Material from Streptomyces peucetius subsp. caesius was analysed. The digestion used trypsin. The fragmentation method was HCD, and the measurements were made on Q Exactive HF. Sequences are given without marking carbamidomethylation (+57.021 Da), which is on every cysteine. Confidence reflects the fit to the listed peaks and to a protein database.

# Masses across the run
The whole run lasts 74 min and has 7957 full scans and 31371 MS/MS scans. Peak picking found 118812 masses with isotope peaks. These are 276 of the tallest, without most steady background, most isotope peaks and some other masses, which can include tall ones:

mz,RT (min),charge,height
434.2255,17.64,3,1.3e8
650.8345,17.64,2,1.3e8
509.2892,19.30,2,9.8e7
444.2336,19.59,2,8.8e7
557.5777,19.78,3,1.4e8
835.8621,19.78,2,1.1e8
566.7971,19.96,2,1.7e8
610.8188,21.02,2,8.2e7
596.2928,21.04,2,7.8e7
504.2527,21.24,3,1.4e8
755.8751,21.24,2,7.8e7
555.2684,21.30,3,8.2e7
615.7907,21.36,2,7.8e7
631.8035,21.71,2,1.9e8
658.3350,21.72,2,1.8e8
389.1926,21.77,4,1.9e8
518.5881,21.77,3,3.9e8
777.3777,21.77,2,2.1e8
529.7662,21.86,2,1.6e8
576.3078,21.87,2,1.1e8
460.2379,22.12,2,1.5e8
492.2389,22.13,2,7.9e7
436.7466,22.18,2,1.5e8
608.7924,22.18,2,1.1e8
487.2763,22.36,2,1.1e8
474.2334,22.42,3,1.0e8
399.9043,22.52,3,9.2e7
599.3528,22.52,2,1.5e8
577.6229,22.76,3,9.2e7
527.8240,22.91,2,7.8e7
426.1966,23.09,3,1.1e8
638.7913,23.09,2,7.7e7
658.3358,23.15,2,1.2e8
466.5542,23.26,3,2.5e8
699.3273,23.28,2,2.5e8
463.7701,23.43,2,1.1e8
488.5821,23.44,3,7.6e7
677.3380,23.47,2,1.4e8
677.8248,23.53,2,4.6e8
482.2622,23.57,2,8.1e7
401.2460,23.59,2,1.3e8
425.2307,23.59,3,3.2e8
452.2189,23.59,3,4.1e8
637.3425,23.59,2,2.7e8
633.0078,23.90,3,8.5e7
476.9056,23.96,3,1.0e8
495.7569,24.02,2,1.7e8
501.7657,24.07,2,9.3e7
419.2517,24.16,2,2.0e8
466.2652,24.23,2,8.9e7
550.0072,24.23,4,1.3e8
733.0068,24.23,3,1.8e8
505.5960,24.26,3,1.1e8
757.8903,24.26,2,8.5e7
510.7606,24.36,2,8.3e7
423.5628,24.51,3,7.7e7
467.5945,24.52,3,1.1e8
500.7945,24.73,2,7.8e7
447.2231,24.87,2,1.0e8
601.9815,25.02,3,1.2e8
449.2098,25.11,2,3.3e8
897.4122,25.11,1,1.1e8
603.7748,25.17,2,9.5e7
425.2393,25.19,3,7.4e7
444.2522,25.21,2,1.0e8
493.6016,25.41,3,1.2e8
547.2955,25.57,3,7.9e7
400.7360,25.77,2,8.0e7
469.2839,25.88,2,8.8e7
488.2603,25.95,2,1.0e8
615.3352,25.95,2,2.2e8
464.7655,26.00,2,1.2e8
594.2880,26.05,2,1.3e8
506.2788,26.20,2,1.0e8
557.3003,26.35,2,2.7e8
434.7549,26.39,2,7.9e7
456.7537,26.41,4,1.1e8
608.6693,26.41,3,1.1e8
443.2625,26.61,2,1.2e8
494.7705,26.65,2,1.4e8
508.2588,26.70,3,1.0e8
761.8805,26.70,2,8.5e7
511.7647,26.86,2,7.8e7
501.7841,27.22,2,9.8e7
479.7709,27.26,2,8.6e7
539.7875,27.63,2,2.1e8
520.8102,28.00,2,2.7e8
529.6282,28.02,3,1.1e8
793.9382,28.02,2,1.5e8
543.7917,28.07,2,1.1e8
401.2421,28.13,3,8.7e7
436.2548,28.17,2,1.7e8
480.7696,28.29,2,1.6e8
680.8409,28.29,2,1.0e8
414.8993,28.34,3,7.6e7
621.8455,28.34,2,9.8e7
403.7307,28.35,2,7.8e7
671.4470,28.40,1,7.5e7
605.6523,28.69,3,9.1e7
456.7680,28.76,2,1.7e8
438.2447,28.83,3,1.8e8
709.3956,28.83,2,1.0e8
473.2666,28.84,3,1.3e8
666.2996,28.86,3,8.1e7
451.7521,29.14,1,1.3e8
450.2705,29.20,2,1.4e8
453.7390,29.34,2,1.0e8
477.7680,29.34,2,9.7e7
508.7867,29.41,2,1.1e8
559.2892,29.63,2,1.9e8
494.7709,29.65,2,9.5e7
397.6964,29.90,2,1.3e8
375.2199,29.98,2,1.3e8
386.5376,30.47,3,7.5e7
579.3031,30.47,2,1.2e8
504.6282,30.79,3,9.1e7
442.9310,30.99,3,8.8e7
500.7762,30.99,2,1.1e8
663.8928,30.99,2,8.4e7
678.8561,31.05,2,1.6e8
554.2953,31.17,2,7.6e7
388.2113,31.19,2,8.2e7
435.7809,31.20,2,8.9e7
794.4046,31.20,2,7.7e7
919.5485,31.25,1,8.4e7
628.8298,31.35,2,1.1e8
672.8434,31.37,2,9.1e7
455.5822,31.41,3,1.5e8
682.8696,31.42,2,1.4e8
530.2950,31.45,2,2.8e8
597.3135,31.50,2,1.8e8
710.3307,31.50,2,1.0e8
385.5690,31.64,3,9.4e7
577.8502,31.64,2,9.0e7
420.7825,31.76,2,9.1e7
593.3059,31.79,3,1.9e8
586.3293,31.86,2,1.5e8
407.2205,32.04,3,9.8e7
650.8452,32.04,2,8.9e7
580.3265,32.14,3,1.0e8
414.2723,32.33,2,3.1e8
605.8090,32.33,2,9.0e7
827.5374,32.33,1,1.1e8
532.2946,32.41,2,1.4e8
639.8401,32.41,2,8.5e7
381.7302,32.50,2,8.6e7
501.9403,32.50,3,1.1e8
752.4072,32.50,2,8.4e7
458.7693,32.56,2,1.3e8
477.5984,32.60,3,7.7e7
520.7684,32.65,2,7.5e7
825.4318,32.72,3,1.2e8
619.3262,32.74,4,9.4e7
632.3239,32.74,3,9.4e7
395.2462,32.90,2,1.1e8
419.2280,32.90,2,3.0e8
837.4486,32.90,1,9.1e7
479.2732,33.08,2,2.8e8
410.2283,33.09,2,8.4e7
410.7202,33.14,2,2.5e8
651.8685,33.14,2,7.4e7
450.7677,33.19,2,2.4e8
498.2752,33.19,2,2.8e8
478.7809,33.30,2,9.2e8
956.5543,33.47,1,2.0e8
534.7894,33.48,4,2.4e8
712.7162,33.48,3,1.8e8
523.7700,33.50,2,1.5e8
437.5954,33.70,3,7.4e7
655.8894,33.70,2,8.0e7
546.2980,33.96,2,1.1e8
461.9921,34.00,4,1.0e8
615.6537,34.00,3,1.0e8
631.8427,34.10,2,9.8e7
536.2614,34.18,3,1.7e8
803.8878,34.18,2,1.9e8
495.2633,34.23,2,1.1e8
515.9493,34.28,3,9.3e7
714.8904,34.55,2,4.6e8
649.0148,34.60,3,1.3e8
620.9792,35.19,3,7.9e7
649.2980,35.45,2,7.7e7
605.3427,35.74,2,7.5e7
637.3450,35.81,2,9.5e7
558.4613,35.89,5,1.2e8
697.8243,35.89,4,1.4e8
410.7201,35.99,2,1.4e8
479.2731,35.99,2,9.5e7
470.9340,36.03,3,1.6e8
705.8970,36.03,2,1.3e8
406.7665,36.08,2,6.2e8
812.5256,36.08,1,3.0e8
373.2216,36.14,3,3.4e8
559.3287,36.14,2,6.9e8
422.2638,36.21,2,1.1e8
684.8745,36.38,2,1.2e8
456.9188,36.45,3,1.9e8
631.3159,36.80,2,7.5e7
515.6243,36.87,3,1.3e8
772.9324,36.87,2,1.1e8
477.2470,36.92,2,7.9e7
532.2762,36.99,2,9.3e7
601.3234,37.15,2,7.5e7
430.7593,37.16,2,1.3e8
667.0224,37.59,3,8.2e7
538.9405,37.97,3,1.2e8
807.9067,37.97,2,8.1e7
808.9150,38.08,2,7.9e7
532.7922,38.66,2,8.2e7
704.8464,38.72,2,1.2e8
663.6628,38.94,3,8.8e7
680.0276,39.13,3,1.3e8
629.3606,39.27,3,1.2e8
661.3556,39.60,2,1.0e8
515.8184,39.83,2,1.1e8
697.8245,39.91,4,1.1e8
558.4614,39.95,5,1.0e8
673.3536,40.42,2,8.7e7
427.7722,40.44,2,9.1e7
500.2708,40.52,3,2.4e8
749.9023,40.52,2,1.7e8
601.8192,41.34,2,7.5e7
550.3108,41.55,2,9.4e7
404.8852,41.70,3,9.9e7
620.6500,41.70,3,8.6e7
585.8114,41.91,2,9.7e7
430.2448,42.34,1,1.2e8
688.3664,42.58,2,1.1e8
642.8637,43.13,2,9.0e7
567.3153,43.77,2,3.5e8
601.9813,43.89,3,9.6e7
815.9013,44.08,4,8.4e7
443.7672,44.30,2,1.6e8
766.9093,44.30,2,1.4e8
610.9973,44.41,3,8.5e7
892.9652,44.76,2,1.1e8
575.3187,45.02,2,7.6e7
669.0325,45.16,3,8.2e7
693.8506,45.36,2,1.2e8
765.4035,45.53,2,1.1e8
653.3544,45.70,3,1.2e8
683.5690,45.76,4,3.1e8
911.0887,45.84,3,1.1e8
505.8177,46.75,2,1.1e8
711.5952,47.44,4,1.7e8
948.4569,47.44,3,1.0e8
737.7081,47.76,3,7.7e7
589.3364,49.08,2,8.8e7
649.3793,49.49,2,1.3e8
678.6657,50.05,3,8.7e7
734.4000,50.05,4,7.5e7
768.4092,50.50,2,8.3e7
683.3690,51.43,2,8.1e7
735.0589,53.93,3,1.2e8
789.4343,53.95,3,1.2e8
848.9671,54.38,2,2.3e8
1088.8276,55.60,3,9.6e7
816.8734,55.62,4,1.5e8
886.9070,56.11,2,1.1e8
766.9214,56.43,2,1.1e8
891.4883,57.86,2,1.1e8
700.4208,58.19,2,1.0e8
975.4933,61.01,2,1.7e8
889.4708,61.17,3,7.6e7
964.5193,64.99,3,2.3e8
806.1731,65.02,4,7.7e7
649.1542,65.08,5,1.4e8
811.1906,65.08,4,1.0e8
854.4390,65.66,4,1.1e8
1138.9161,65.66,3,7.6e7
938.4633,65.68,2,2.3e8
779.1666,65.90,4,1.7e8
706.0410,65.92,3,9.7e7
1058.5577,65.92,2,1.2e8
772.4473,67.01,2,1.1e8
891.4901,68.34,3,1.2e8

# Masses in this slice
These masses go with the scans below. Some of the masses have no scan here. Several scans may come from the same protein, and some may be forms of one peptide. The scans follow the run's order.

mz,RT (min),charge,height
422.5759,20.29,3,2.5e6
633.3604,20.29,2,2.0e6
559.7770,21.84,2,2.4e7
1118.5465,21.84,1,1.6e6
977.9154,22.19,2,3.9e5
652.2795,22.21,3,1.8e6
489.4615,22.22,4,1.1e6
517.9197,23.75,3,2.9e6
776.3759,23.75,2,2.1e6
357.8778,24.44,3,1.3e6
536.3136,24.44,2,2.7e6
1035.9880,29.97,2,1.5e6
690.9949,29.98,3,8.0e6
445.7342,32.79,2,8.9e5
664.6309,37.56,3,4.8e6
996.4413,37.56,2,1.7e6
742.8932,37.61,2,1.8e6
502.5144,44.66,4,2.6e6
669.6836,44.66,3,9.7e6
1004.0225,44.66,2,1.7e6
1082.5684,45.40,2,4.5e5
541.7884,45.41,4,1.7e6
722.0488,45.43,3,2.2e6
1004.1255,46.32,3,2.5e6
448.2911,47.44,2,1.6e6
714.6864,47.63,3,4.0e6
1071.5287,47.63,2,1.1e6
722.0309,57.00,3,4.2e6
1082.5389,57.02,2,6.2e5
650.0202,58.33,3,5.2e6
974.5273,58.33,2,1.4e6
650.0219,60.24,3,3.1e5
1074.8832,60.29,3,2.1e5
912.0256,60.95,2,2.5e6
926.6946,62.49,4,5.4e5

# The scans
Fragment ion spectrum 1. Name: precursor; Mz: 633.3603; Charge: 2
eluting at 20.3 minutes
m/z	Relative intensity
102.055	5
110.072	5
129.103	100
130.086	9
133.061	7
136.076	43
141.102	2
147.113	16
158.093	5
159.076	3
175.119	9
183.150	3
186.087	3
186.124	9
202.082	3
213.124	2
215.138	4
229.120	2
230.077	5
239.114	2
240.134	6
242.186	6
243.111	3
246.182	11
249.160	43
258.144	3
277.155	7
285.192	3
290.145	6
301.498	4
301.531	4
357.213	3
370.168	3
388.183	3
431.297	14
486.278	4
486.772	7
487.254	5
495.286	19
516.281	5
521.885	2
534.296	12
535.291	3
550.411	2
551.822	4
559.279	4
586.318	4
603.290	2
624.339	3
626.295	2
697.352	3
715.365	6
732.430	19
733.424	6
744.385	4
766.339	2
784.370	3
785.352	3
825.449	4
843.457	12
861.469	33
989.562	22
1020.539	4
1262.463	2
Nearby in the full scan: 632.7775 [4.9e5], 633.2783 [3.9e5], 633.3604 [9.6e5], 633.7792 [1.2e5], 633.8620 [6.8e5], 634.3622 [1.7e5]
Proposed peptide: YLKEVSDGKVK
Confidence in the match: very strong
Fragment ions: 102.055 = immonium E, 129.103 = y1-H2O, 130.086 = y1-NH3, 136.076 = immonium Y, 147.113 = y1, 186.124 = int GK, 229.120 = int EV, 240.134 = int KE-H2O, 242.186 = int LK, 246.182 = y2, 249.160 = a2, 258.144 = int KE, 277.155 = b2, 285.192 = int GKV, 357.213 = int KEV, 388.183 = int SDGK, 431.297 = y4, 486.278 = y9-H2O++, 486.772 = y9-NH3++, 495.286 = y9++, 516.281 = b4-H2O, 534.296 = b4, 551.822 = y10++, 732.430 = y7, 843.457 = y8-H2O, 861.469 = y8, 989.562 = y9, 1020.539 = b9

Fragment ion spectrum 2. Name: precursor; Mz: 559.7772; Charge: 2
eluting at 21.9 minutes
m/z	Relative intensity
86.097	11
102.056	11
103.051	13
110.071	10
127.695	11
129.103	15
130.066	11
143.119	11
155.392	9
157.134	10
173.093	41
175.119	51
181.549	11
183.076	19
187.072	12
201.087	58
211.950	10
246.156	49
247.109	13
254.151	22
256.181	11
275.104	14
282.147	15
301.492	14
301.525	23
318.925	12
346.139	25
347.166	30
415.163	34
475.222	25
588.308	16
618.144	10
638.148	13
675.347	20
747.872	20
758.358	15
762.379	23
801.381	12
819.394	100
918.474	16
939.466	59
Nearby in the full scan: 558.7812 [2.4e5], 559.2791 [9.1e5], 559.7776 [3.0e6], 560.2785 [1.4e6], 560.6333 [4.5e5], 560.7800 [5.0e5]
Proposed peptide: EAVGSSLQGDR
Confidence in the match: very strong
Fragment ions: 86.097 = immonium L/I, 102.056 = a1, 173.093 = a2, 175.119 = y1, 183.076 = b2-H2O, 201.087 = b2, 282.147 = b3-H2O, 347.166 = y3, 475.222 = y4, 588.308 = y5, 675.347 = y6, 762.379 = y7, 801.381 = y8-H2O, 819.394 = y8, 918.474 = y9

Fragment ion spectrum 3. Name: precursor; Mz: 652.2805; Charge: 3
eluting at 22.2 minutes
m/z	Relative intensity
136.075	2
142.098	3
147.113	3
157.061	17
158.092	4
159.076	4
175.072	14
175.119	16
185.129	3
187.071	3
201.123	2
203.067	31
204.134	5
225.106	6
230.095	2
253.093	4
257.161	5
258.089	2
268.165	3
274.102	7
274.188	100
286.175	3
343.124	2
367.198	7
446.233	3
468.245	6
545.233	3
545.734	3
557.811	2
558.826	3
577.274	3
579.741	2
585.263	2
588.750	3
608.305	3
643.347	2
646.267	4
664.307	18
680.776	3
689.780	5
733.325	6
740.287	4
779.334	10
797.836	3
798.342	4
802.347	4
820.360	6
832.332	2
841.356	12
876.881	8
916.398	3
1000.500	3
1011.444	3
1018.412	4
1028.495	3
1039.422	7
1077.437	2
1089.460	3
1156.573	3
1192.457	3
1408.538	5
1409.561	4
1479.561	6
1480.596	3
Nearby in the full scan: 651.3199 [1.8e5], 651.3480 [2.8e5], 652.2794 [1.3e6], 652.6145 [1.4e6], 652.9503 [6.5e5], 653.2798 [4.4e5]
Proposed peptide: SDASEYRTEHDSMGDVR
Confidence in the match: very strong
Fragment ions: 136.075 = immonium Y, 158.092 = y1-NH3, 159.076 = int AS, 175.072 = a2, 175.119 = y1, 187.071 = int DA, 203.067 = b2, 253.093 = int HD, 257.161 = y2-NH3, 274.102 = b3, 274.188 = y2, 343.124 = b4-H2O, 446.233 = y4, 577.274 = y5, 579.741 = b10-H2O++, 588.750 = b10++, 646.267 = b11++, 664.307 = y6, 680.776 = b12-H2O++, 689.780 = b12++, 733.325 = y12++, 779.334 = y7, 797.836 = y13++, 798.342 = y13++ isotope, 841.356 = y14++, 876.881 = y15++, 916.398 = y8, 1039.422 = b9

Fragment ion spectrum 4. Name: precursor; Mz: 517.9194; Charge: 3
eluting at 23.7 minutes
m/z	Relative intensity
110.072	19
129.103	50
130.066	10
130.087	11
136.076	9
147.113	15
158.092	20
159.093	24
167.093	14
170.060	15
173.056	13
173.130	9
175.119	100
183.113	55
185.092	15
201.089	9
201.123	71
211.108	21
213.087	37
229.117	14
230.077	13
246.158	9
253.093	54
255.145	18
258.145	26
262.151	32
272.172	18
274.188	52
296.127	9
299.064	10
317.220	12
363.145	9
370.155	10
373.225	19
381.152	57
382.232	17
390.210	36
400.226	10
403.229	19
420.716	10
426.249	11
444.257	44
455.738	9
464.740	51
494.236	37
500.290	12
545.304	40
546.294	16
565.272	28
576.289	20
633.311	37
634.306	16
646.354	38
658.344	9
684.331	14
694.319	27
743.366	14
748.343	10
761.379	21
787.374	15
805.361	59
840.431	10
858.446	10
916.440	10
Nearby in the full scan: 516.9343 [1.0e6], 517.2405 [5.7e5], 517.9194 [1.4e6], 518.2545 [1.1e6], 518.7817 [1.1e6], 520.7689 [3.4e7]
Proposed peptide: DHQLAEPDTTATPR
Confidence in the match: very strong
Fragment ions: 110.072 = immonium H, 158.092 = y1-NH3, 175.119 = y1, 253.093 = b2, 255.145 = y2-NH3, 272.172 = y2, 363.145 = b3-H2O, 373.225 = y3, 381.152 = b3, 420.716 = y8-H2O++, 426.249 = y4-H2O, 444.257 = y4, 494.236 = b4, 545.304 = y5, 565.272 = b5, 646.354 = y6, 694.319 = b6, 743.366 = y7-H2O, 761.379 = y7, 840.431 = y8-H2O

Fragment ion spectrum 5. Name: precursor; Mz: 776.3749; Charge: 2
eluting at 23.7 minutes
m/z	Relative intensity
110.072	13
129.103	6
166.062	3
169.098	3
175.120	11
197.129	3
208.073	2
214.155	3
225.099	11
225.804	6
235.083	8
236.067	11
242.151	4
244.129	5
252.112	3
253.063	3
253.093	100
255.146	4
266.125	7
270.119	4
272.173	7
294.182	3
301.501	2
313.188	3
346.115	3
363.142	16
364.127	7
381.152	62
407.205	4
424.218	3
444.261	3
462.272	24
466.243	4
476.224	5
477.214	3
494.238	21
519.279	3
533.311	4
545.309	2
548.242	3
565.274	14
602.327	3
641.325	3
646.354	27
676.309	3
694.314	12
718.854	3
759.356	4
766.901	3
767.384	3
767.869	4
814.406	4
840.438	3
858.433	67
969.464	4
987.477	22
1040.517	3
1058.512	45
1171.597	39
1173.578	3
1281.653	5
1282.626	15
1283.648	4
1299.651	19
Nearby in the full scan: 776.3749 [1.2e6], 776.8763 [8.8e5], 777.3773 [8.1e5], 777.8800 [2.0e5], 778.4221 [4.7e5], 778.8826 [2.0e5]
Same neutral mass as scan 4, at another charge and at about the same time. Shared peaks include that scan's b4, b5, b6, y1, y2, y4, y5 and y6.
Proposed peptide: DHQLAEPDTTATPR
Confidence in the match: very strong
Fragment ions: 110.072 = immonium H, 175.120 = y1, 214.155 = int QL-CO, 225.099 = a2, 235.083 = b2-H2O, 242.151 = int QL, 253.093 = b2, 255.146 = y2-NH3, 266.125 = int HQ, 272.173 = y2, 313.188 = int QLA, 363.142 = b3-H2O, 364.127 = b3-NH3, 381.152 = b3, 444.261 = y4, 466.243 = a4, 476.224 = b4-H2O, 477.214 = b4-NH3, 494.238 = b4, 545.309 = y5, 548.242 = b5-NH3, 565.274 = b5, 641.325 = y12-H2O++, 646.354 = y6, 676.309 = b6-H2O, 694.314 = b6, 718.854 = y13++, 767.869 = prec-NH3++, 858.433 = y8, 969.464 = y9-H2O, 987.477 = y9, 1058.512 = y10, 1171.597 = y11, 1281.653 = y12-H2O, 1282.626 = y12-NH3, 1299.651 = y12

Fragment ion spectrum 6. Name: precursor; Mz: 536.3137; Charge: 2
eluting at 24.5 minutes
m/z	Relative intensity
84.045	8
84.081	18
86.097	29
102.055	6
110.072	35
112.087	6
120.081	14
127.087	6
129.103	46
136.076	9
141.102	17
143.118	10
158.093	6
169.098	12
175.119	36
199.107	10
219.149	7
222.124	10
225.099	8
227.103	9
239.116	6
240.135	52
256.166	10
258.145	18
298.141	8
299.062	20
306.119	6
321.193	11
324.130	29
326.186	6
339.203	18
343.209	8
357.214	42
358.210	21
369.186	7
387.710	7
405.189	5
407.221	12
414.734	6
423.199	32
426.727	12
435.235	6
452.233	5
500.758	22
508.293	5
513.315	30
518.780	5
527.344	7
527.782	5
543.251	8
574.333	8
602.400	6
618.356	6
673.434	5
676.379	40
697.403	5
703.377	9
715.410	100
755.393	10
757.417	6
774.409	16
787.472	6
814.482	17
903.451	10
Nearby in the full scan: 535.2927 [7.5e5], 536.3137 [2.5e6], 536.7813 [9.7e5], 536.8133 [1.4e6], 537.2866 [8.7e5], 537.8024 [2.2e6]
Proposed peptide: EKVPTAALSR
Confidence in the match: strong
Fragment ions: 84.045 = immonium E-H2O, 84.081 = immonium K-NH3, 86.097 = immonium L/I, 102.055 = a1, 112.087 = immonium R-NH3, 158.093 = y1-NH3, 175.119 = y1, 240.135 = b2-H2O, 256.166 = int AAL, 258.145 = b2, 339.203 = b3-H2O, 357.214 = b3, 358.210 = y7++, 618.356 = y6, 697.403 = y7-H2O, 715.410 = y7, 814.482 = y8

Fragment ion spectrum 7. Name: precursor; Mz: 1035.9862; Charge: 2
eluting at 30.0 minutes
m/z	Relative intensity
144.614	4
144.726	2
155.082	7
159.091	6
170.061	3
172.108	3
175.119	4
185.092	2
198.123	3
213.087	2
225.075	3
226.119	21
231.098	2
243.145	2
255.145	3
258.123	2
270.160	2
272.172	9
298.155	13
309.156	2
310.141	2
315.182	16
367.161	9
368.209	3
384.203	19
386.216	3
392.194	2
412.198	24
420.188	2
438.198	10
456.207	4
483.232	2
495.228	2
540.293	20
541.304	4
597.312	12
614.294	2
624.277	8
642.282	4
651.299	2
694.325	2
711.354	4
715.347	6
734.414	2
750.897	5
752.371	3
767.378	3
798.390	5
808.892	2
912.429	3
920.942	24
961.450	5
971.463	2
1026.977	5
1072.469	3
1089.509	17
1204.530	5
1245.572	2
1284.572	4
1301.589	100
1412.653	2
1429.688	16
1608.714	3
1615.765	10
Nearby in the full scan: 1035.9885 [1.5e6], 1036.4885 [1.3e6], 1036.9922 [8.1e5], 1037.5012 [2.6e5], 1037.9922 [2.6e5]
Proposed peptide: ETPGAWKPDQYSNPNNPR
Confidence in the match: very strong
Fragment ions: 155.082 = int PG, 159.091 = immonium W, 175.119 = y1, 213.087 = b2-H2O, 226.119 = int PGA, 231.098 = b2, 255.145 = y2-NH3, 258.123 = int AW, 272.172 = y2, 310.141 = b3-H2O, 315.182 = int WK, 367.161 = b4-H2O, 386.216 = y3, 412.198 = int PGAW, 438.198 = b5-H2O, 456.207 = b5, 483.232 = y4-NH3, 540.293 = int PGAWK, 597.312 = y5, 624.277 = b6-H2O, 651.299 = y11++, 694.325 = y6-NH3, 711.354 = y6, 715.347 = y12++, 752.371 = b7-H2O, 798.390 = y7, 912.429 = y16-NH3++, 920.942 = y16++, 961.450 = y8, 971.463 = y17++, 1026.977 = prec-H2O++, 1089.509 = y9, 1204.530 = y10, 1284.572 = y11-NH3, 1301.589 = y11, 1412.653 = y12-NH3, 1429.688 = y12, 1615.765 = y13

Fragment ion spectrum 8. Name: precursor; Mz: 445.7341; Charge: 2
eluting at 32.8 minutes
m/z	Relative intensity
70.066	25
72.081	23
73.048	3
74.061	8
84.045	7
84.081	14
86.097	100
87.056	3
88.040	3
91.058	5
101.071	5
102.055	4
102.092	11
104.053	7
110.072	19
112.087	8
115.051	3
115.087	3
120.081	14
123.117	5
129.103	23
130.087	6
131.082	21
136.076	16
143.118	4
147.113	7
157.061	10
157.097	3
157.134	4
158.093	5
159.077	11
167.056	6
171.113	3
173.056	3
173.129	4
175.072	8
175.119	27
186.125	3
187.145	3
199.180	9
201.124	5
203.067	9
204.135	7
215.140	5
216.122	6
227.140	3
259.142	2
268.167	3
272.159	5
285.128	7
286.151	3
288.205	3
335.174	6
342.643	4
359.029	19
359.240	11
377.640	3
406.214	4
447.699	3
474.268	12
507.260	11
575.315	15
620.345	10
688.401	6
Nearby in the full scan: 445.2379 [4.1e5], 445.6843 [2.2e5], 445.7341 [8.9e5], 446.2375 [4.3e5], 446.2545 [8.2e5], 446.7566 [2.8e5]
Proposed peptide: SDTVEIAR
Confidence in the match: very weak
Could also be: SDLESLAR, very weak
Fragment ions under the best match: 72.081 = immonium V, 74.061 = immonium T, 84.045 = immonium E-H2O, 86.097 = immonium L/I, 88.040 = immonium D, 102.055 = immonium E, 112.087 = immonium R-NH3, 158.093 = y1-NH3, 175.072 = a2, 175.119 = y1, 203.067 = b2, 359.240 = y3, 688.401 = y6
Probable co-eluting peptide: SAIITAMGK, 2+, precursor 446.25. Ions: 147.113 = y1, 159.077 = b2, 204.135 = y2, 272.159 = b3, 335.174 = y3, 406.214 = y4, 507.260 = y5, 620.345 = y6

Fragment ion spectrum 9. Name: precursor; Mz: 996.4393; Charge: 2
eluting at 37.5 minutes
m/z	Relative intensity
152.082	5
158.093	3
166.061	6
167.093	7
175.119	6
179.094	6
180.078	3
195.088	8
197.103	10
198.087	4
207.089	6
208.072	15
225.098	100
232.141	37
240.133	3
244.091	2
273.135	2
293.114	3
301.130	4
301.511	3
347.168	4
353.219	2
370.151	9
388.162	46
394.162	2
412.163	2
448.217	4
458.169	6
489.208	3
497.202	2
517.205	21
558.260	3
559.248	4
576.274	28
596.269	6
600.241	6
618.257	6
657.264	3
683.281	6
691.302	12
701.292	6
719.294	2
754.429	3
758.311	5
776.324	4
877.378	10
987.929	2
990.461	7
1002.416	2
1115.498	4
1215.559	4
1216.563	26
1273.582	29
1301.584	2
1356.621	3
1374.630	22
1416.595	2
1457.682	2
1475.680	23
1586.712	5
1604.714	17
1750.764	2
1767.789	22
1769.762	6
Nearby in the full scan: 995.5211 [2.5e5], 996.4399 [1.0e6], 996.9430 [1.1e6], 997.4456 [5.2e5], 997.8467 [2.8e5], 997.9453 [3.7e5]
Proposed peptide: SHYETTGPELWDQTDGR
Confidence in the match: very strong
Fragment ions: 158.093 = y1-NH3, 175.119 = y1, 197.103 = a2, 207.089 = b2-H2O, 225.098 = b2, 232.141 = y2, 244.091 = int DQ, 273.135 = int HY-CO, 293.114 = int YE, 301.130 = int HY, 347.168 = y3, 370.151 = b3-H2O, 388.162 = b3, 394.162 = int YET, 448.217 = y4, 489.208 = a4, 517.205 = b4, 558.260 = b10++, 559.248 = y5-NH3, 576.274 = y5, 600.241 = b5-H2O, 618.257 = b5, 691.302 = y6, 701.292 = b6-H2O, 719.294 = b6, 758.311 = b7-H2O, 776.324 = b7, 877.378 = y7, 987.929 = prec-NH3++, 990.461 = y8, 1002.416 = b9, 1115.498 = b10, 1216.563 = y10, 1273.582 = y11, 1301.584 = b11, 1356.621 = y12-H2O, 1374.630 = y12, 1416.595 = b12, 1457.682 = y13-H2O, 1475.680 = y13, 1586.712 = y14-H2O, 1604.714 = y14, 1750.764 = y15-NH3, 1767.789 = y15

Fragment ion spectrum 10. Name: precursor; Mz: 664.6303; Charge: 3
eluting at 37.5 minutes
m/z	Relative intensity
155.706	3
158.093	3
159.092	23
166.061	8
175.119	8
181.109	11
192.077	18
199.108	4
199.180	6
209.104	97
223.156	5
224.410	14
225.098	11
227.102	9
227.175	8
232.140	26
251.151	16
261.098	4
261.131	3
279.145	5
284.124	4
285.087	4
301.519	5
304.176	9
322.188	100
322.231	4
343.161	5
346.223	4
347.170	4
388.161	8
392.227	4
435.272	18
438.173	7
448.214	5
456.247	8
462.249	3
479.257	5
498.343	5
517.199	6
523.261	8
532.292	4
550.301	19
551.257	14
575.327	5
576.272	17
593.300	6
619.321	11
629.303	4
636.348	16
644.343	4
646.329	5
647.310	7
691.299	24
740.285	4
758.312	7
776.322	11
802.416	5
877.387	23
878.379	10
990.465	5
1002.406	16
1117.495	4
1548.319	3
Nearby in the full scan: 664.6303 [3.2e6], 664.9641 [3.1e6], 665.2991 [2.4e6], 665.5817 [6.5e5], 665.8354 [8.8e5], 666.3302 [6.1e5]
Same neutral mass as scan 9, at another charge and at about the same time. Recurring here: that scan's y1, y2, y3, y4, y5, y6, y7 and y8.
Proposed peptide: SHYETTGPELWDQTDGR
Confidence in the match: very strong
Fragment ions: 158.093 = y1-NH3, 159.092 = immonium W, 175.119 = y1, 225.098 = b2, 232.140 = y2, 284.124 = int GPE, 347.170 = y3, 388.161 = b3, 448.214 = y4, 517.199 = b4, 551.257 = y9-H2O++, 576.272 = y5, 691.299 = y6, 758.312 = b7-H2O, 776.322 = b7, 877.387 = y7, 990.465 = y8, 1002.406 = b9

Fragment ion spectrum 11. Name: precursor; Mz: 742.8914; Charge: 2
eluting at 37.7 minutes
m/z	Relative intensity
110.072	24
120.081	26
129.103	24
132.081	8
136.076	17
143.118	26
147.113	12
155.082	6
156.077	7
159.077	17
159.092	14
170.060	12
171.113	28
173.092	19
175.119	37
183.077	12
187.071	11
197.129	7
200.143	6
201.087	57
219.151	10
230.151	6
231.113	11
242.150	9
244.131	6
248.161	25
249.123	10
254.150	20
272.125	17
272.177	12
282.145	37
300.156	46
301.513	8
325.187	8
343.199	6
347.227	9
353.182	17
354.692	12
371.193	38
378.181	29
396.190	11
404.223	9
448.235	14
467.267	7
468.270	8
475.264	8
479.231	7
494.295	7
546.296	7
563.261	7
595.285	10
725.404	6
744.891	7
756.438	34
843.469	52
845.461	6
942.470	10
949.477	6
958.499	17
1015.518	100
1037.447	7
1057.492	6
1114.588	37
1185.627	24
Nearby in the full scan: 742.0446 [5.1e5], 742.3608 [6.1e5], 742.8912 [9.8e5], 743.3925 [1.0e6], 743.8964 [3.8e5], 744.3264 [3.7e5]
Proposed peptide: EAVAVGDSPLAAAGTR
Confidence in the match: very strong
Fragment ions: 143.118 = int AV-CO, 159.077 = int GT, 171.113 = int AV, 173.092 = a2, 175.119 = y1, 183.077 = b2-H2O, 201.087 = b2, 242.150 = int AVA, 272.125 = int VGD, 282.145 = b3-H2O, 300.156 = b3, 343.199 = a4, 353.182 = b4-H2O, 371.193 = b4, 404.223 = y4, 475.264 = y5, 546.296 = y6, 756.438 = y8, 843.469 = y9, 958.499 = y10, 1015.518 = y11, 1114.588 = y12, 1185.627 = y13

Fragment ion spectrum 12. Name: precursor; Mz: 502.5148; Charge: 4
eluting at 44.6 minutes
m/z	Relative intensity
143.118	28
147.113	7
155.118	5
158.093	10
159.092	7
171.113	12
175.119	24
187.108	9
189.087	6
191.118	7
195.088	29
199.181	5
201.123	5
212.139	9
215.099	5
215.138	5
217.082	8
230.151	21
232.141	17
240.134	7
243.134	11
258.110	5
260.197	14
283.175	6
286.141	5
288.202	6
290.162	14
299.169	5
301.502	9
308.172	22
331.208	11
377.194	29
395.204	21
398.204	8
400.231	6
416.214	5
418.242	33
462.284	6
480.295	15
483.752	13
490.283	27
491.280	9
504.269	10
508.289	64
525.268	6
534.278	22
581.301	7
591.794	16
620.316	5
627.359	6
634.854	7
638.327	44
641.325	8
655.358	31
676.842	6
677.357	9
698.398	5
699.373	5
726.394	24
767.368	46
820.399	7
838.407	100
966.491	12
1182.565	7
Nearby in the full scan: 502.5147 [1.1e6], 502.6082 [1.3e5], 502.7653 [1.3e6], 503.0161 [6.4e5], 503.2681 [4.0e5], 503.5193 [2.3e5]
Proposed peptide: HGISLFAVDTKAEGYSVGR
Confidence in the match: very strong
Fragment ions: 143.118 = int GI-CO, 158.093 = y1-NH3, 171.113 = int GI, 175.119 = y1, 187.108 = int SV, 189.087 = int DT-CO, 195.088 = b2, 201.123 = int IS, 212.139 = int TK-H2O, 217.082 = int DT, 230.151 = int TK, 232.141 = y2, 258.110 = int AEG, 286.141 = int AVD, 290.162 = b3-H2O, 308.172 = b3, 331.208 = y3, 377.194 = b4-H2O, 395.204 = b4, 400.231 = y4-H2O, 416.214 = int DTKA, 418.242 = y4, 480.295 = a5, 483.752 = y9++, 490.283 = b5-H2O, 508.289 = b5, 525.268 = y10-H2O++, 534.278 = y10++, 581.301 = y5, 591.794 = y11++, 620.316 = y6-H2O, 627.359 = a6, 638.327 = y6, 641.325 = y12++, 655.358 = b6, 676.842 = y13++, 698.398 = a7, 726.394 = b7, 767.368 = y7, 820.399 = y8-H2O, 838.407 = y8, 1182.565 = y11

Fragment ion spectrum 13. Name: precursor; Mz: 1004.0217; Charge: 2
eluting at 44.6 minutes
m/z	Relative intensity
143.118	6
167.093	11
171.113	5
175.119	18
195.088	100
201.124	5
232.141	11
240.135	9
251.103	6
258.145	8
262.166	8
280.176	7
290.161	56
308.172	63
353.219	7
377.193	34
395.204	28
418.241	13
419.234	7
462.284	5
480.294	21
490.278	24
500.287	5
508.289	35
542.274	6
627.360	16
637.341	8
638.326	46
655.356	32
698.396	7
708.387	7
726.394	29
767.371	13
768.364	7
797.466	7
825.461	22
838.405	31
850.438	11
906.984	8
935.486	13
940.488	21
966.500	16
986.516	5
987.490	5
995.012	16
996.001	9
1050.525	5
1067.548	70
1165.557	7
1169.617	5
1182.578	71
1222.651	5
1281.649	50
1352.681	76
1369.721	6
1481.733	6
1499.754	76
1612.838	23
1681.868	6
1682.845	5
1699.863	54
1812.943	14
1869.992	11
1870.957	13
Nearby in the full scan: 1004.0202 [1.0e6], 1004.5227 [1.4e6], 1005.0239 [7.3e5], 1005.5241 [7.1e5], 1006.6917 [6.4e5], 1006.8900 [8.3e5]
The same neutral mass as scan 12, in a different charge state and at about the same time. The peaks in common include scan 12's b7, y1, y2, y4, y6, y7, y8 and y11.
Proposed peptide: HGISLFAVDTKAEGYSVGR
Confidence in the match: very strong
Fragment ions: 143.118 = int GI-CO, 167.093 = a2, 171.113 = int GI, 175.119 = y1, 195.088 = b2, 201.124 = int IS, 232.141 = y2, 240.135 = int GIS-H2O, 251.103 = int YS, 258.145 = int GIS, 280.176 = a3, 290.161 = b3-H2O, 308.172 = b3, 377.193 = b4-H2O, 395.204 = b4, 418.241 = y4, 480.294 = a5, 490.278 = b5-H2O, 508.289 = b5, 627.360 = a6, 637.341 = b6-H2O, 638.326 = y6, 655.356 = b6, 698.396 = a7, 708.387 = b7-H2O, 726.394 = b7, 767.371 = y7, 797.466 = a8, 825.461 = b8, 838.405 = y8, 850.438 = y16++, 906.984 = y17++, 935.486 = y18++, 940.488 = b9, 966.500 = y9, 995.012 = prec-H2O++, 1050.525 = y10-NH3, 1067.548 = y10, 1165.557 = y11-NH3, 1182.578 = y11, 1222.651 = b12-H2O, 1281.649 = y12, 1352.681 = y13, 1369.721 = b13, 1481.733 = y14-H2O, 1499.754 = y14, 1612.838 = y15, 1681.868 = y16-H2O, 1682.845 = y16-NH3, 1699.863 = y16, 1812.943 = y17, 1869.992 = y18

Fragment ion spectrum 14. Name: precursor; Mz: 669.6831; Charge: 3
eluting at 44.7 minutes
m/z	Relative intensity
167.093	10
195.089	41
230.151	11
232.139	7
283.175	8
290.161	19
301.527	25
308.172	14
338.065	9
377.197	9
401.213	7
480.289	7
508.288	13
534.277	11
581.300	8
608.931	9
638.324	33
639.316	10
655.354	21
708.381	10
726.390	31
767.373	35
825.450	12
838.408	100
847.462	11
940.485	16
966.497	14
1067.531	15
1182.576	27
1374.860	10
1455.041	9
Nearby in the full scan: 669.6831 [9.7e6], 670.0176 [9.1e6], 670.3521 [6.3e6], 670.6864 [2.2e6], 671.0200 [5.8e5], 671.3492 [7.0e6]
The same neutral mass as scan 13, in a different charge state and at about the same time. Shared peaks include scan 13's b9, y2, y6, y7, y8, y9, y10 and y11.
Proposed peptide: HGISLFAVDTKAEGYSVGR
Confidence in the match: very strong
Fragment ions: 167.093 = a2, 195.089 = b2, 230.151 = int TK, 232.139 = y2, 290.161 = b3-H2O, 308.172 = b3, 377.197 = b4-H2O, 401.213 = y4-NH3, 480.289 = a5, 508.288 = b5, 534.277 = y10++, 581.300 = y5, 638.324 = y6, 655.354 = b6, 708.381 = b7-H2O, 726.390 = b7, 767.373 = y7, 825.450 = b8, 838.408 = y8, 940.485 = b9, 966.497 = y9, 1067.531 = y10, 1182.576 = y11

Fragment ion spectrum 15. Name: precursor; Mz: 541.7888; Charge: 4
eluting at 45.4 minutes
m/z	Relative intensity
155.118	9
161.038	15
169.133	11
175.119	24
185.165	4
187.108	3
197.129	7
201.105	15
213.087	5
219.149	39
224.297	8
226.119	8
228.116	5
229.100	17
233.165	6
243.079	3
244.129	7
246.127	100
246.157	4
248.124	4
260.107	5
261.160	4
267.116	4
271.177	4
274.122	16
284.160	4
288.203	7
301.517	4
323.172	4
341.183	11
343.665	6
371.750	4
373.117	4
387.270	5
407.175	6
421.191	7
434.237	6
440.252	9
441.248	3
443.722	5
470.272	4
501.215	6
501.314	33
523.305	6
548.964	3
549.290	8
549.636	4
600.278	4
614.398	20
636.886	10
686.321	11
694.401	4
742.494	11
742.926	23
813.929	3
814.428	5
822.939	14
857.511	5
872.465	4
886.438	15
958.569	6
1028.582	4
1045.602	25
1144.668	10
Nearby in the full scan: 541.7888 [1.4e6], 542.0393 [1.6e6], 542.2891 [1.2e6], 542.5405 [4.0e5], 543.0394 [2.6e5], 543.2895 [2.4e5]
Proposed peptide: CIFVCPDKVSTDKINVLR
Confidence in the match: very strong
Fragment ions: 175.119 = y1, 187.108 = int VS, 213.087 = int PD, 233.165 = int IF-CO, 244.129 = int DK, 246.127 = a2, 260.107 = int VC, 261.160 = int IF, 271.177 = y2-NH3, 274.122 = b2, 288.203 = y2, 341.183 = int PDK, 371.750 = y6++, 373.117 = int CPD, 387.270 = y3, 407.175 = int FVC, 421.191 = b3, 440.252 = int PDKV, 501.215 = int CPDK, 501.314 = y4, 523.305 = y9++, 548.964 = y14+++, 614.398 = y5, 636.886 = y11++, 694.401 = y12++, 742.494 = y6, 742.926 = y13++, 813.929 = y14-H2O++, 814.428 = y14-NH3++, 822.939 = y14++, 857.511 = y7, 872.465 = y15++, 958.569 = y8, 1028.582 = y9-NH3, 1045.602 = y9, 1144.668 = y10

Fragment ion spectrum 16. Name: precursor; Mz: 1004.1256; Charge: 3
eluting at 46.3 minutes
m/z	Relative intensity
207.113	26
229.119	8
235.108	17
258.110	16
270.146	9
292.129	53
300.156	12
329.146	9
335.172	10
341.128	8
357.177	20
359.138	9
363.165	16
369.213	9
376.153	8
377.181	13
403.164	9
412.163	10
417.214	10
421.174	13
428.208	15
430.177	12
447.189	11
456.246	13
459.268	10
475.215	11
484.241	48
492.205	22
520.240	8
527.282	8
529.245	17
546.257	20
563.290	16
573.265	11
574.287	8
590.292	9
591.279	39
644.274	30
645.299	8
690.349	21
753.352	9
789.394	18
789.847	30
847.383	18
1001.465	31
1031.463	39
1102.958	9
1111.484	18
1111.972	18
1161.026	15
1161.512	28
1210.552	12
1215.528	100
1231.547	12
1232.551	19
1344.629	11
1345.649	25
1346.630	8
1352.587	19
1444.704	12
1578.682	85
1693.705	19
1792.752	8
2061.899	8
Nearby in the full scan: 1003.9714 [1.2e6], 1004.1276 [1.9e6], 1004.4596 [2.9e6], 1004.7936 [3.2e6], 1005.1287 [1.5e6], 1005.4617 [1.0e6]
Proposed peptide: AYGAEVVVCPTAVDPEHPDSYYNVSDR
Confidence in the match: very strong
Fragment ions: 207.113 = a2, 229.119 = int EV, 235.108 = b2, 258.110 = int GAE, 270.146 = int PTA, 292.129 = b3, 300.156 = int AEV, 335.172 = a4, 341.128 = int CPT-H2O, 357.177 = int GAEV, 359.138 = int CPT, 363.165 = b4, 369.213 = int PTAV, 377.181 = y3, 421.174 = int YGAE, 430.177 = int CPTA, 484.241 = int PTAVD, 492.205 = b5, 573.265 = b6-H2O, 590.292 = y5, 591.279 = b6, 690.349 = b7, 753.352 = y6, 789.847 = y13++, 1031.463 = y18++, 1102.958 = y19-NH3++, 1111.484 = y19++, 1161.026 = y20++, 1210.552 = y21++, 1215.528 = y10, 1352.587 = y11, 1578.682 = y13, 1693.705 = y14, 1792.752 = y15, 2061.899 = y18

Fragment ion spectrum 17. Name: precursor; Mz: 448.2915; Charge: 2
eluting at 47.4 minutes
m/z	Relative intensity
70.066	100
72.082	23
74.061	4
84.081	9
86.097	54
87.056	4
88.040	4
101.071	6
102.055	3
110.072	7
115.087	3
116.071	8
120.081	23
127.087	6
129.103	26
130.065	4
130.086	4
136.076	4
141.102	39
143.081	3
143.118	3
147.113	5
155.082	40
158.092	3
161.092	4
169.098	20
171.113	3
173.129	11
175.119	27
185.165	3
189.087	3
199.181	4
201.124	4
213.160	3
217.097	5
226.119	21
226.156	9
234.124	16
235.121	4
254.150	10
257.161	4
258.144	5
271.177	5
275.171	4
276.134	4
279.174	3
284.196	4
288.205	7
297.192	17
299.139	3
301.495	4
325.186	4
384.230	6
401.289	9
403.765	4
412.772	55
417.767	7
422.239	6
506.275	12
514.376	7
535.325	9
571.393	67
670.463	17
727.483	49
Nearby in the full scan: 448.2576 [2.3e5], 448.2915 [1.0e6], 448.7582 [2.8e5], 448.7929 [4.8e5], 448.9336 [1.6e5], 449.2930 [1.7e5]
Proposed peptide: APGVGLLLR
Confidence in the match: very strong
Fragment ions: 70.066 = immonium P, 72.082 = immonium V, 86.097 = immonium L/I, 127.087 = int PG-CO, 141.102 = a2, 143.118 = int GL-CO, 155.082 = int PG, 158.092 = y1-NH3, 169.098 = b2, 171.113 = int GL, 175.119 = y1, 226.119 = b3, 254.150 = int PGV, 271.177 = y2-NH3, 284.196 = int GLL, 288.205 = y2, 297.192 = a4, 325.186 = b4, 401.289 = y3, 412.772 = y8++, 514.376 = y4, 571.393 = y5, 670.463 = y6, 727.483 = y7

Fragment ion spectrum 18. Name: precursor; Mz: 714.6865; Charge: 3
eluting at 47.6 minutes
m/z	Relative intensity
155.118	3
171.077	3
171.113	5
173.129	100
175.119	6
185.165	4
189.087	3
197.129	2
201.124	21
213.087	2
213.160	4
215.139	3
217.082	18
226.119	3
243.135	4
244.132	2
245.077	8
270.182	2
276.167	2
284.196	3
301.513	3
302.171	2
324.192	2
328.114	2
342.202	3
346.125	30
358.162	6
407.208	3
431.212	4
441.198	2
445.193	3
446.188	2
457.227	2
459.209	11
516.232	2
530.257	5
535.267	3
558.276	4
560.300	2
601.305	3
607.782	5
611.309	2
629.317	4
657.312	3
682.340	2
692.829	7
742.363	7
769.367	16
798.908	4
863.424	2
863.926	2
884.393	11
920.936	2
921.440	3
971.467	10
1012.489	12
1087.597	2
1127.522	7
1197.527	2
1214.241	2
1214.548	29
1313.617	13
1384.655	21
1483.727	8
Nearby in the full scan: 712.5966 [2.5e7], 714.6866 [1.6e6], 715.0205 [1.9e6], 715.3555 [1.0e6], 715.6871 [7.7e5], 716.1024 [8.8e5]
Proposed peptide: TVTDEIVAVSDKDSFQMTR
Confidence in the match: very strong
Fragment ions: 171.113 = int VA, 173.129 = a2, 175.119 = y1, 185.165 = int IV-CO, 189.087 = int TD-CO, 201.124 = b2, 213.160 = int IV, 215.139 = int EI-CO, 217.082 = int TD, 243.135 = int EI, 245.077 = int DE, 270.182 = int VAV, 276.167 = y2, 284.196 = int IVA, 302.171 = b3, 324.192 = int EIV-H2O, 328.114 = int TDE-H2O, 342.202 = int EIV, 346.125 = int TDE, 358.162 = int DEI, 407.208 = y3, 445.193 = int VTDE, 446.188 = int SDKD, 457.227 = int DEIV, 459.209 = int TDEI, 535.267 = y4, 607.782 = y10++, 657.312 = y11++, 682.340 = y5, 692.829 = y12++, 742.363 = y13++, 769.367 = y6, 798.908 = y14++, 863.424 = y15++, 863.926 = y15++ isotope, 884.393 = y7, 920.936 = y16++, 921.440 = y16++ isotope, 971.467 = y17++, 1012.489 = y8, 1127.522 = y9, 1197.527 = y10-NH3, 1214.548 = y10, 1313.617 = y11, 1384.655 = y12, 1483.727 = y13

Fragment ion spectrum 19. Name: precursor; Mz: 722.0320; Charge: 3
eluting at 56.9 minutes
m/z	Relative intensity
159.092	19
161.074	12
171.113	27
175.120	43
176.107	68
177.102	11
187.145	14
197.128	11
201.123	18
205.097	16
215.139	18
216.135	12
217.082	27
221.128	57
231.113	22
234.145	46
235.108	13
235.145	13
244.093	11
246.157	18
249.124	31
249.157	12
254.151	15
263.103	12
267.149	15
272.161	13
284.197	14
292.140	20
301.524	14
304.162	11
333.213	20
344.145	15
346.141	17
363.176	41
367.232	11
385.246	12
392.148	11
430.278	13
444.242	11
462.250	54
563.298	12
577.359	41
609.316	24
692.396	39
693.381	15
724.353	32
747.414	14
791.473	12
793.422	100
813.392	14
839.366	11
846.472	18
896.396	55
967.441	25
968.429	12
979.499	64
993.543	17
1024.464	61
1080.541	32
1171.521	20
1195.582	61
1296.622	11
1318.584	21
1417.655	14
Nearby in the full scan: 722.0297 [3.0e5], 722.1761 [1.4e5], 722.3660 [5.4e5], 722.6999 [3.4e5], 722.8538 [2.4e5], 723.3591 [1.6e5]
Proposed peptide: LGLTPGHAVFFGAGDFDEVSK
Confidence in the match: very strong
Fragment ions: 171.113 = b2, 216.135 = y2-H2O, 234.145 = y2, 235.145 = y2 isotope, 244.093 = int AGD, 254.151 = int GLT-H2O, 272.161 = int GLT, 284.197 = b3, 292.140 = int PGH, 333.213 = y3, 344.145 = int DEV, 363.176 = int PGHA, 367.232 = b4-H2O, 385.246 = b4, 392.148 = int FDE, 444.242 = y4-H2O, 462.250 = y4, 609.316 = int PGHAVF, 724.353 = y6, 747.414 = b8, 813.392 = y15++, 839.366 = y7, 846.472 = b9, 896.396 = y8, 967.441 = y9, 993.543 = b10, 1024.464 = y10, 1171.521 = y11, 1318.584 = y12, 1417.655 = y13
Probable co-eluting peptide: FTDTWTDFAIAR, 2+, precursor 722.35. Ions: 175.120 = y1, 246.157 = y2, 249.124 = b2, 430.278 = y4, 793.422 = y7, 979.499 = y8, 1080.541 = y9, 1296.622 = y11

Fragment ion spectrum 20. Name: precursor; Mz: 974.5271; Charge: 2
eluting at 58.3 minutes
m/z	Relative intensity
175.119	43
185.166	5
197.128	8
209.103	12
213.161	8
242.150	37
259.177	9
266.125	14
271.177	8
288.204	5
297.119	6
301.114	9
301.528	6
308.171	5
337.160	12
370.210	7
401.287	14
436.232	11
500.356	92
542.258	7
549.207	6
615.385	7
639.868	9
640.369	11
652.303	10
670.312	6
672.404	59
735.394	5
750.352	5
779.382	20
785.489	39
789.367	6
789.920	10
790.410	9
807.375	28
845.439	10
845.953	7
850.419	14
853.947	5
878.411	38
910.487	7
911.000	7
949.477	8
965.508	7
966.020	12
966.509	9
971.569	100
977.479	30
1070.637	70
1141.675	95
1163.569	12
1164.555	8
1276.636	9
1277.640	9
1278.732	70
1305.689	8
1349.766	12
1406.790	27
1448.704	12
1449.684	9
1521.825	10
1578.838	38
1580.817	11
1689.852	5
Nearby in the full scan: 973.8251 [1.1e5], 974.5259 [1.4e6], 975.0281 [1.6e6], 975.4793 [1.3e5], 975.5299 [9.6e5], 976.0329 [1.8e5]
Proposed peptide: GALQGDGAHAVWIGDVLIR
Confidence in the match: very strong
Fragment ions: 175.119 = y1, 185.166 = int VL-CO, 209.103 = int AH, 213.161 = int VL, 242.150 = b3, 266.125 = int GAH, 271.177 = y2-NH3, 288.204 = y2, 301.114 = int QGD, 308.171 = int HAV, 337.160 = int GAHA, 370.210 = b4, 401.287 = y3, 500.356 = y4, 542.258 = b6, 615.385 = y5, 639.868 = y11++, 640.369 = y11++ isotope, 652.303 = b8-H2O, 670.312 = b8, 672.404 = y6, 779.382 = a9, 785.489 = y7, 789.367 = b9-H2O, 789.920 = y15++, 807.375 = b9, 845.439 = y16-NH3++, 850.419 = a10, 853.947 = y16++, 878.411 = b10, 910.487 = y17++, 966.020 = prec-NH3++, 971.569 = y8, 977.479 = b11, 1070.637 = y9, 1141.675 = y10, 1163.569 = b12, 1276.636 = b13, 1277.640 = b13 isotope, 1278.732 = y11, 1349.766 = y12, 1406.790 = y13, 1448.704 = b15, 1521.825 = y14, 1578.838 = y15

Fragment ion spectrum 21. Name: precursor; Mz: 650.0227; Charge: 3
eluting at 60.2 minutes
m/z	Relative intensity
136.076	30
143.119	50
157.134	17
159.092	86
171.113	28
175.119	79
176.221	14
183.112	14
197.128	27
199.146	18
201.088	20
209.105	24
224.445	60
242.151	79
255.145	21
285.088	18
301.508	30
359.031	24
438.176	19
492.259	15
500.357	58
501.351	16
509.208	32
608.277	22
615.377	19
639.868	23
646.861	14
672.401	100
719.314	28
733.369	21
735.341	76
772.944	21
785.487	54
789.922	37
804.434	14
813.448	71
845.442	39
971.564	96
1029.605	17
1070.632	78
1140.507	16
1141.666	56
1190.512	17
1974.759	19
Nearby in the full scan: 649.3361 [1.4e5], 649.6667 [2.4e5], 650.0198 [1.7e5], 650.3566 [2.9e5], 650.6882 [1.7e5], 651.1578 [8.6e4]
The same neutral mass as scan 20, at another charge, but 2 min later. Recurring here: scan 20's y5, y6, y7, y8, y9, y10, y11++ and y15++.
Proposed peptide: GALQGDGAHAVWIGDVLIR
Confidence in the match: very strong
Fragment ions: 143.119 = int AV-CO, 159.092 = immonium W, 171.113 = int AV, 175.119 = y1, 209.105 = int AH, 242.151 = b3, 500.357 = y4, 615.377 = y5, 639.868 = y11++, 672.401 = y6, 785.487 = y7, 789.922 = y15++, 845.442 = y16-NH3++, 971.564 = y8, 1070.632 = y9, 1141.666 = y10

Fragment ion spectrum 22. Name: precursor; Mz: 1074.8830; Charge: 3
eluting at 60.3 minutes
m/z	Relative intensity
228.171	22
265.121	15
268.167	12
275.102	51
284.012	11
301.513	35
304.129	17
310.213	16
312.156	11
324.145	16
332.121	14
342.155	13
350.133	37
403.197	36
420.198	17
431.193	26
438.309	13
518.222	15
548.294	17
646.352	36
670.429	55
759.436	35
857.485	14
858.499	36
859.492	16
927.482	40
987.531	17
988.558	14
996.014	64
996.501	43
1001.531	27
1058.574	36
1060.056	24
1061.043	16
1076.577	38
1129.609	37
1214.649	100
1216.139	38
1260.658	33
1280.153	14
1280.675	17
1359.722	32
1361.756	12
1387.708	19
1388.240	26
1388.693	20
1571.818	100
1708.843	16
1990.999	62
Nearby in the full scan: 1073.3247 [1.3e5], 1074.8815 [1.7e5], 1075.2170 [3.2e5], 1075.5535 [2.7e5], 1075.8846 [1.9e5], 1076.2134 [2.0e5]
Proposed peptide: EYGVSQMPIVKPGAGHPDVMAAEVIGSVVER
Confidence in the match: very strong
Fragment ions: 228.171 = int VK, 265.121 = a2, 275.102 = b2-H2O, 310.213 = int PIV, 312.156 = int PDV, 332.121 = b3-H2O, 350.133 = b3, 420.198 = int PGAGH, 431.193 = b4-H2O, 518.222 = b5-H2O, 646.352 = y6, 759.436 = y7, 858.499 = y8, 987.531 = y9, 996.014 = y20++, 1058.574 = y10, 1060.056 = y21++, 1129.609 = y11, 1214.649 = y24++, 1260.658 = y12, 1280.153 = y25++, 1359.722 = y13, 1387.708 = y27++, 1571.818 = y15, 1708.843 = y16, 1990.999 = y20

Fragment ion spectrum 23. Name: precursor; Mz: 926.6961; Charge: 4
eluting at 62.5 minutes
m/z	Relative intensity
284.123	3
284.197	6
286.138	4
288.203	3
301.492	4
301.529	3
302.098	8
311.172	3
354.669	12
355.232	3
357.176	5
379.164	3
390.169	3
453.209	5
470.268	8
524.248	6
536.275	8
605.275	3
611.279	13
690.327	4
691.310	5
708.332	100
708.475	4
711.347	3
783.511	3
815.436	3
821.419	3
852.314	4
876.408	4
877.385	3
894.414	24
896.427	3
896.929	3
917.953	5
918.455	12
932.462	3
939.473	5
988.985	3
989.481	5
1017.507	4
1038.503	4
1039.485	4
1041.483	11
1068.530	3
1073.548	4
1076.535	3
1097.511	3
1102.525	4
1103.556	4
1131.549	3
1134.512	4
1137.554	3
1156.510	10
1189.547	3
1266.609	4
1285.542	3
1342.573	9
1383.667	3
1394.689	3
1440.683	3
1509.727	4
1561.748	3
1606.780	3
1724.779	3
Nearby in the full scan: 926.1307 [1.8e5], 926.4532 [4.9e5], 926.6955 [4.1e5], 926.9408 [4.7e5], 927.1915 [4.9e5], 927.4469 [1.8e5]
Proposed peptide: IIGADPEGSVYSGGSGRPYLVEGVGEDFWPSAYDR at M+1
Confidence in the match: very strong
Fragment ions: 284.123 = int ADP, 284.197 = b3, 286.138 = int VEG, 302.098 = int GED, 354.669 = y6++, 355.232 = b4, 357.176 = int IGAD, 453.209 = y3, 470.268 = b5, 524.248 = y4, 611.279 = y5, 690.327 = y6-H2O, 691.310 = y6-NH3, 708.332 = y6, 876.408 = y7-H2O, 877.385 = y7-NH3, 894.414 = y7, 932.462 = b19++, 939.473 = b10, 988.985 = b20++, 989.481 = b20++ isotope, 1038.503 = b21++, 1041.483 = y8, 1102.525 = b11, 1131.549 = b23++, 1156.510 = y9, 1285.542 = y10, 1342.573 = y11

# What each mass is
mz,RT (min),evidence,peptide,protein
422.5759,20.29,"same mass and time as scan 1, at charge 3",YLKEVSDGKVK,Cystathionine beta-synthase (A0ABY6I955)
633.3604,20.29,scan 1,YLKEVSDGKVK,Cystathionine beta-synthase (A0ABY6I955)
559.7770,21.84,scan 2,EAVGSSLQGDR,-
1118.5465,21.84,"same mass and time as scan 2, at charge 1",EAVGSSLQGDR,-
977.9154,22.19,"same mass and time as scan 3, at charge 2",SDASEYRTEHDSMGDVR,-
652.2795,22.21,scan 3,SDASEYRTEHDSMGDVR,-
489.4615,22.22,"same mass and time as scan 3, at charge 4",SDASEYRTEHDSMGDVR,-
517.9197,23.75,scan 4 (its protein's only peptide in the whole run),DHQLAEPDTTATPR,(2Fe-2S)-binding protein (A0ABY6IBW4) (rests on one peptide)
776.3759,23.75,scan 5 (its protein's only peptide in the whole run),DHQLAEPDTTATPR,(2Fe-2S)-binding protein (A0ABY6IBW4) (rests on one peptide)
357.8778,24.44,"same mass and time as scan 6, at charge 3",EKVPTAALSR,-
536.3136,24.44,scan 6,EKVPTAALSR,-
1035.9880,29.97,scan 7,ETPGAWKPDQYSNPNNPR,Cystathionine beta-synthase (A0ABY6I955)
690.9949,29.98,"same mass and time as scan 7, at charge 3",ETPGAWKPDQYSNPNNPR,Cystathionine beta-synthase (A0ABY6I955)
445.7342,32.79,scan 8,SDTVEIAR (only a guess),-
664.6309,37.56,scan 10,SHYETTGPELWDQTDGR,Cystathionine beta-synthase (A0ABY6I955)
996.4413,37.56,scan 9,SHYETTGPELWDQTDGR,Cystathionine beta-synthase (A0ABY6I955)
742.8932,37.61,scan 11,EAVAVGDSPLAAAGTR,-
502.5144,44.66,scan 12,HGISLFAVDTKAEGYSVGR,-
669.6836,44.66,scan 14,HGISLFAVDTKAEGYSVGR,-
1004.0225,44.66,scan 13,HGISLFAVDTKAEGYSVGR,-
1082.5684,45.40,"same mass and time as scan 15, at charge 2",CIFVCPDKVSTDKINVLR,Cystathionine beta-synthase (A0ABY6I955)
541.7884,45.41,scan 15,CIFVCPDKVSTDKINVLR,Cystathionine beta-synthase (A0ABY6I955)
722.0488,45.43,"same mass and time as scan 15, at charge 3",CIFVCPDKVSTDKINVLR,Cystathionine beta-synthase (A0ABY6I955)
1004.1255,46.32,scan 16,AYGAEVVVCPTAVDPEHPDSYYNVSDR,Cystathionine beta-synthase (A0ABY6I955)
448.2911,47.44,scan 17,APGVGLLLR,-
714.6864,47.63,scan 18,TVTDEIVAVSDKDSFQMTR,Cystathionine beta-synthase (A0ABY6I955)
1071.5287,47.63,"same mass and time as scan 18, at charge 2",TVTDEIVAVSDKDSFQMTR,Cystathionine beta-synthase (A0ABY6I955)
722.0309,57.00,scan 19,LGLTPGHAVFFGAGDFDEVSK,-
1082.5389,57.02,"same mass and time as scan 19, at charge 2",LGLTPGHAVFFGAGDFDEVSK,-
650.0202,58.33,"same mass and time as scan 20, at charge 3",GALQGDGAHAVWIGDVLIR,-
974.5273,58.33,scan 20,GALQGDGAHAVWIGDVLIR,-
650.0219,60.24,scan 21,GALQGDGAHAVWIGDVLIR,-
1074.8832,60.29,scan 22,EYGVSQMPIVKPGAGHPDVMAAEVIGSVVER,Cystathionine beta-synthase (A0ABY6I955)
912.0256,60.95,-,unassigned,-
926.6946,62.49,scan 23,IIGADPEGSVYSGGSGRPYLVEGVGEDFWPSAYDR at M+1,Cystathionine beta-synthase (A0ABY6I955)

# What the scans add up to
- Scans 1, 7, 9, 10, 15, 16, 18, 22 and 23: 8 peptides of Cystathionine beta-synthase (OGH68_14155, A0ABY6I955). These scans cover residues 90-134, 138-172, 192-256 and 358-388 of its 461 residues.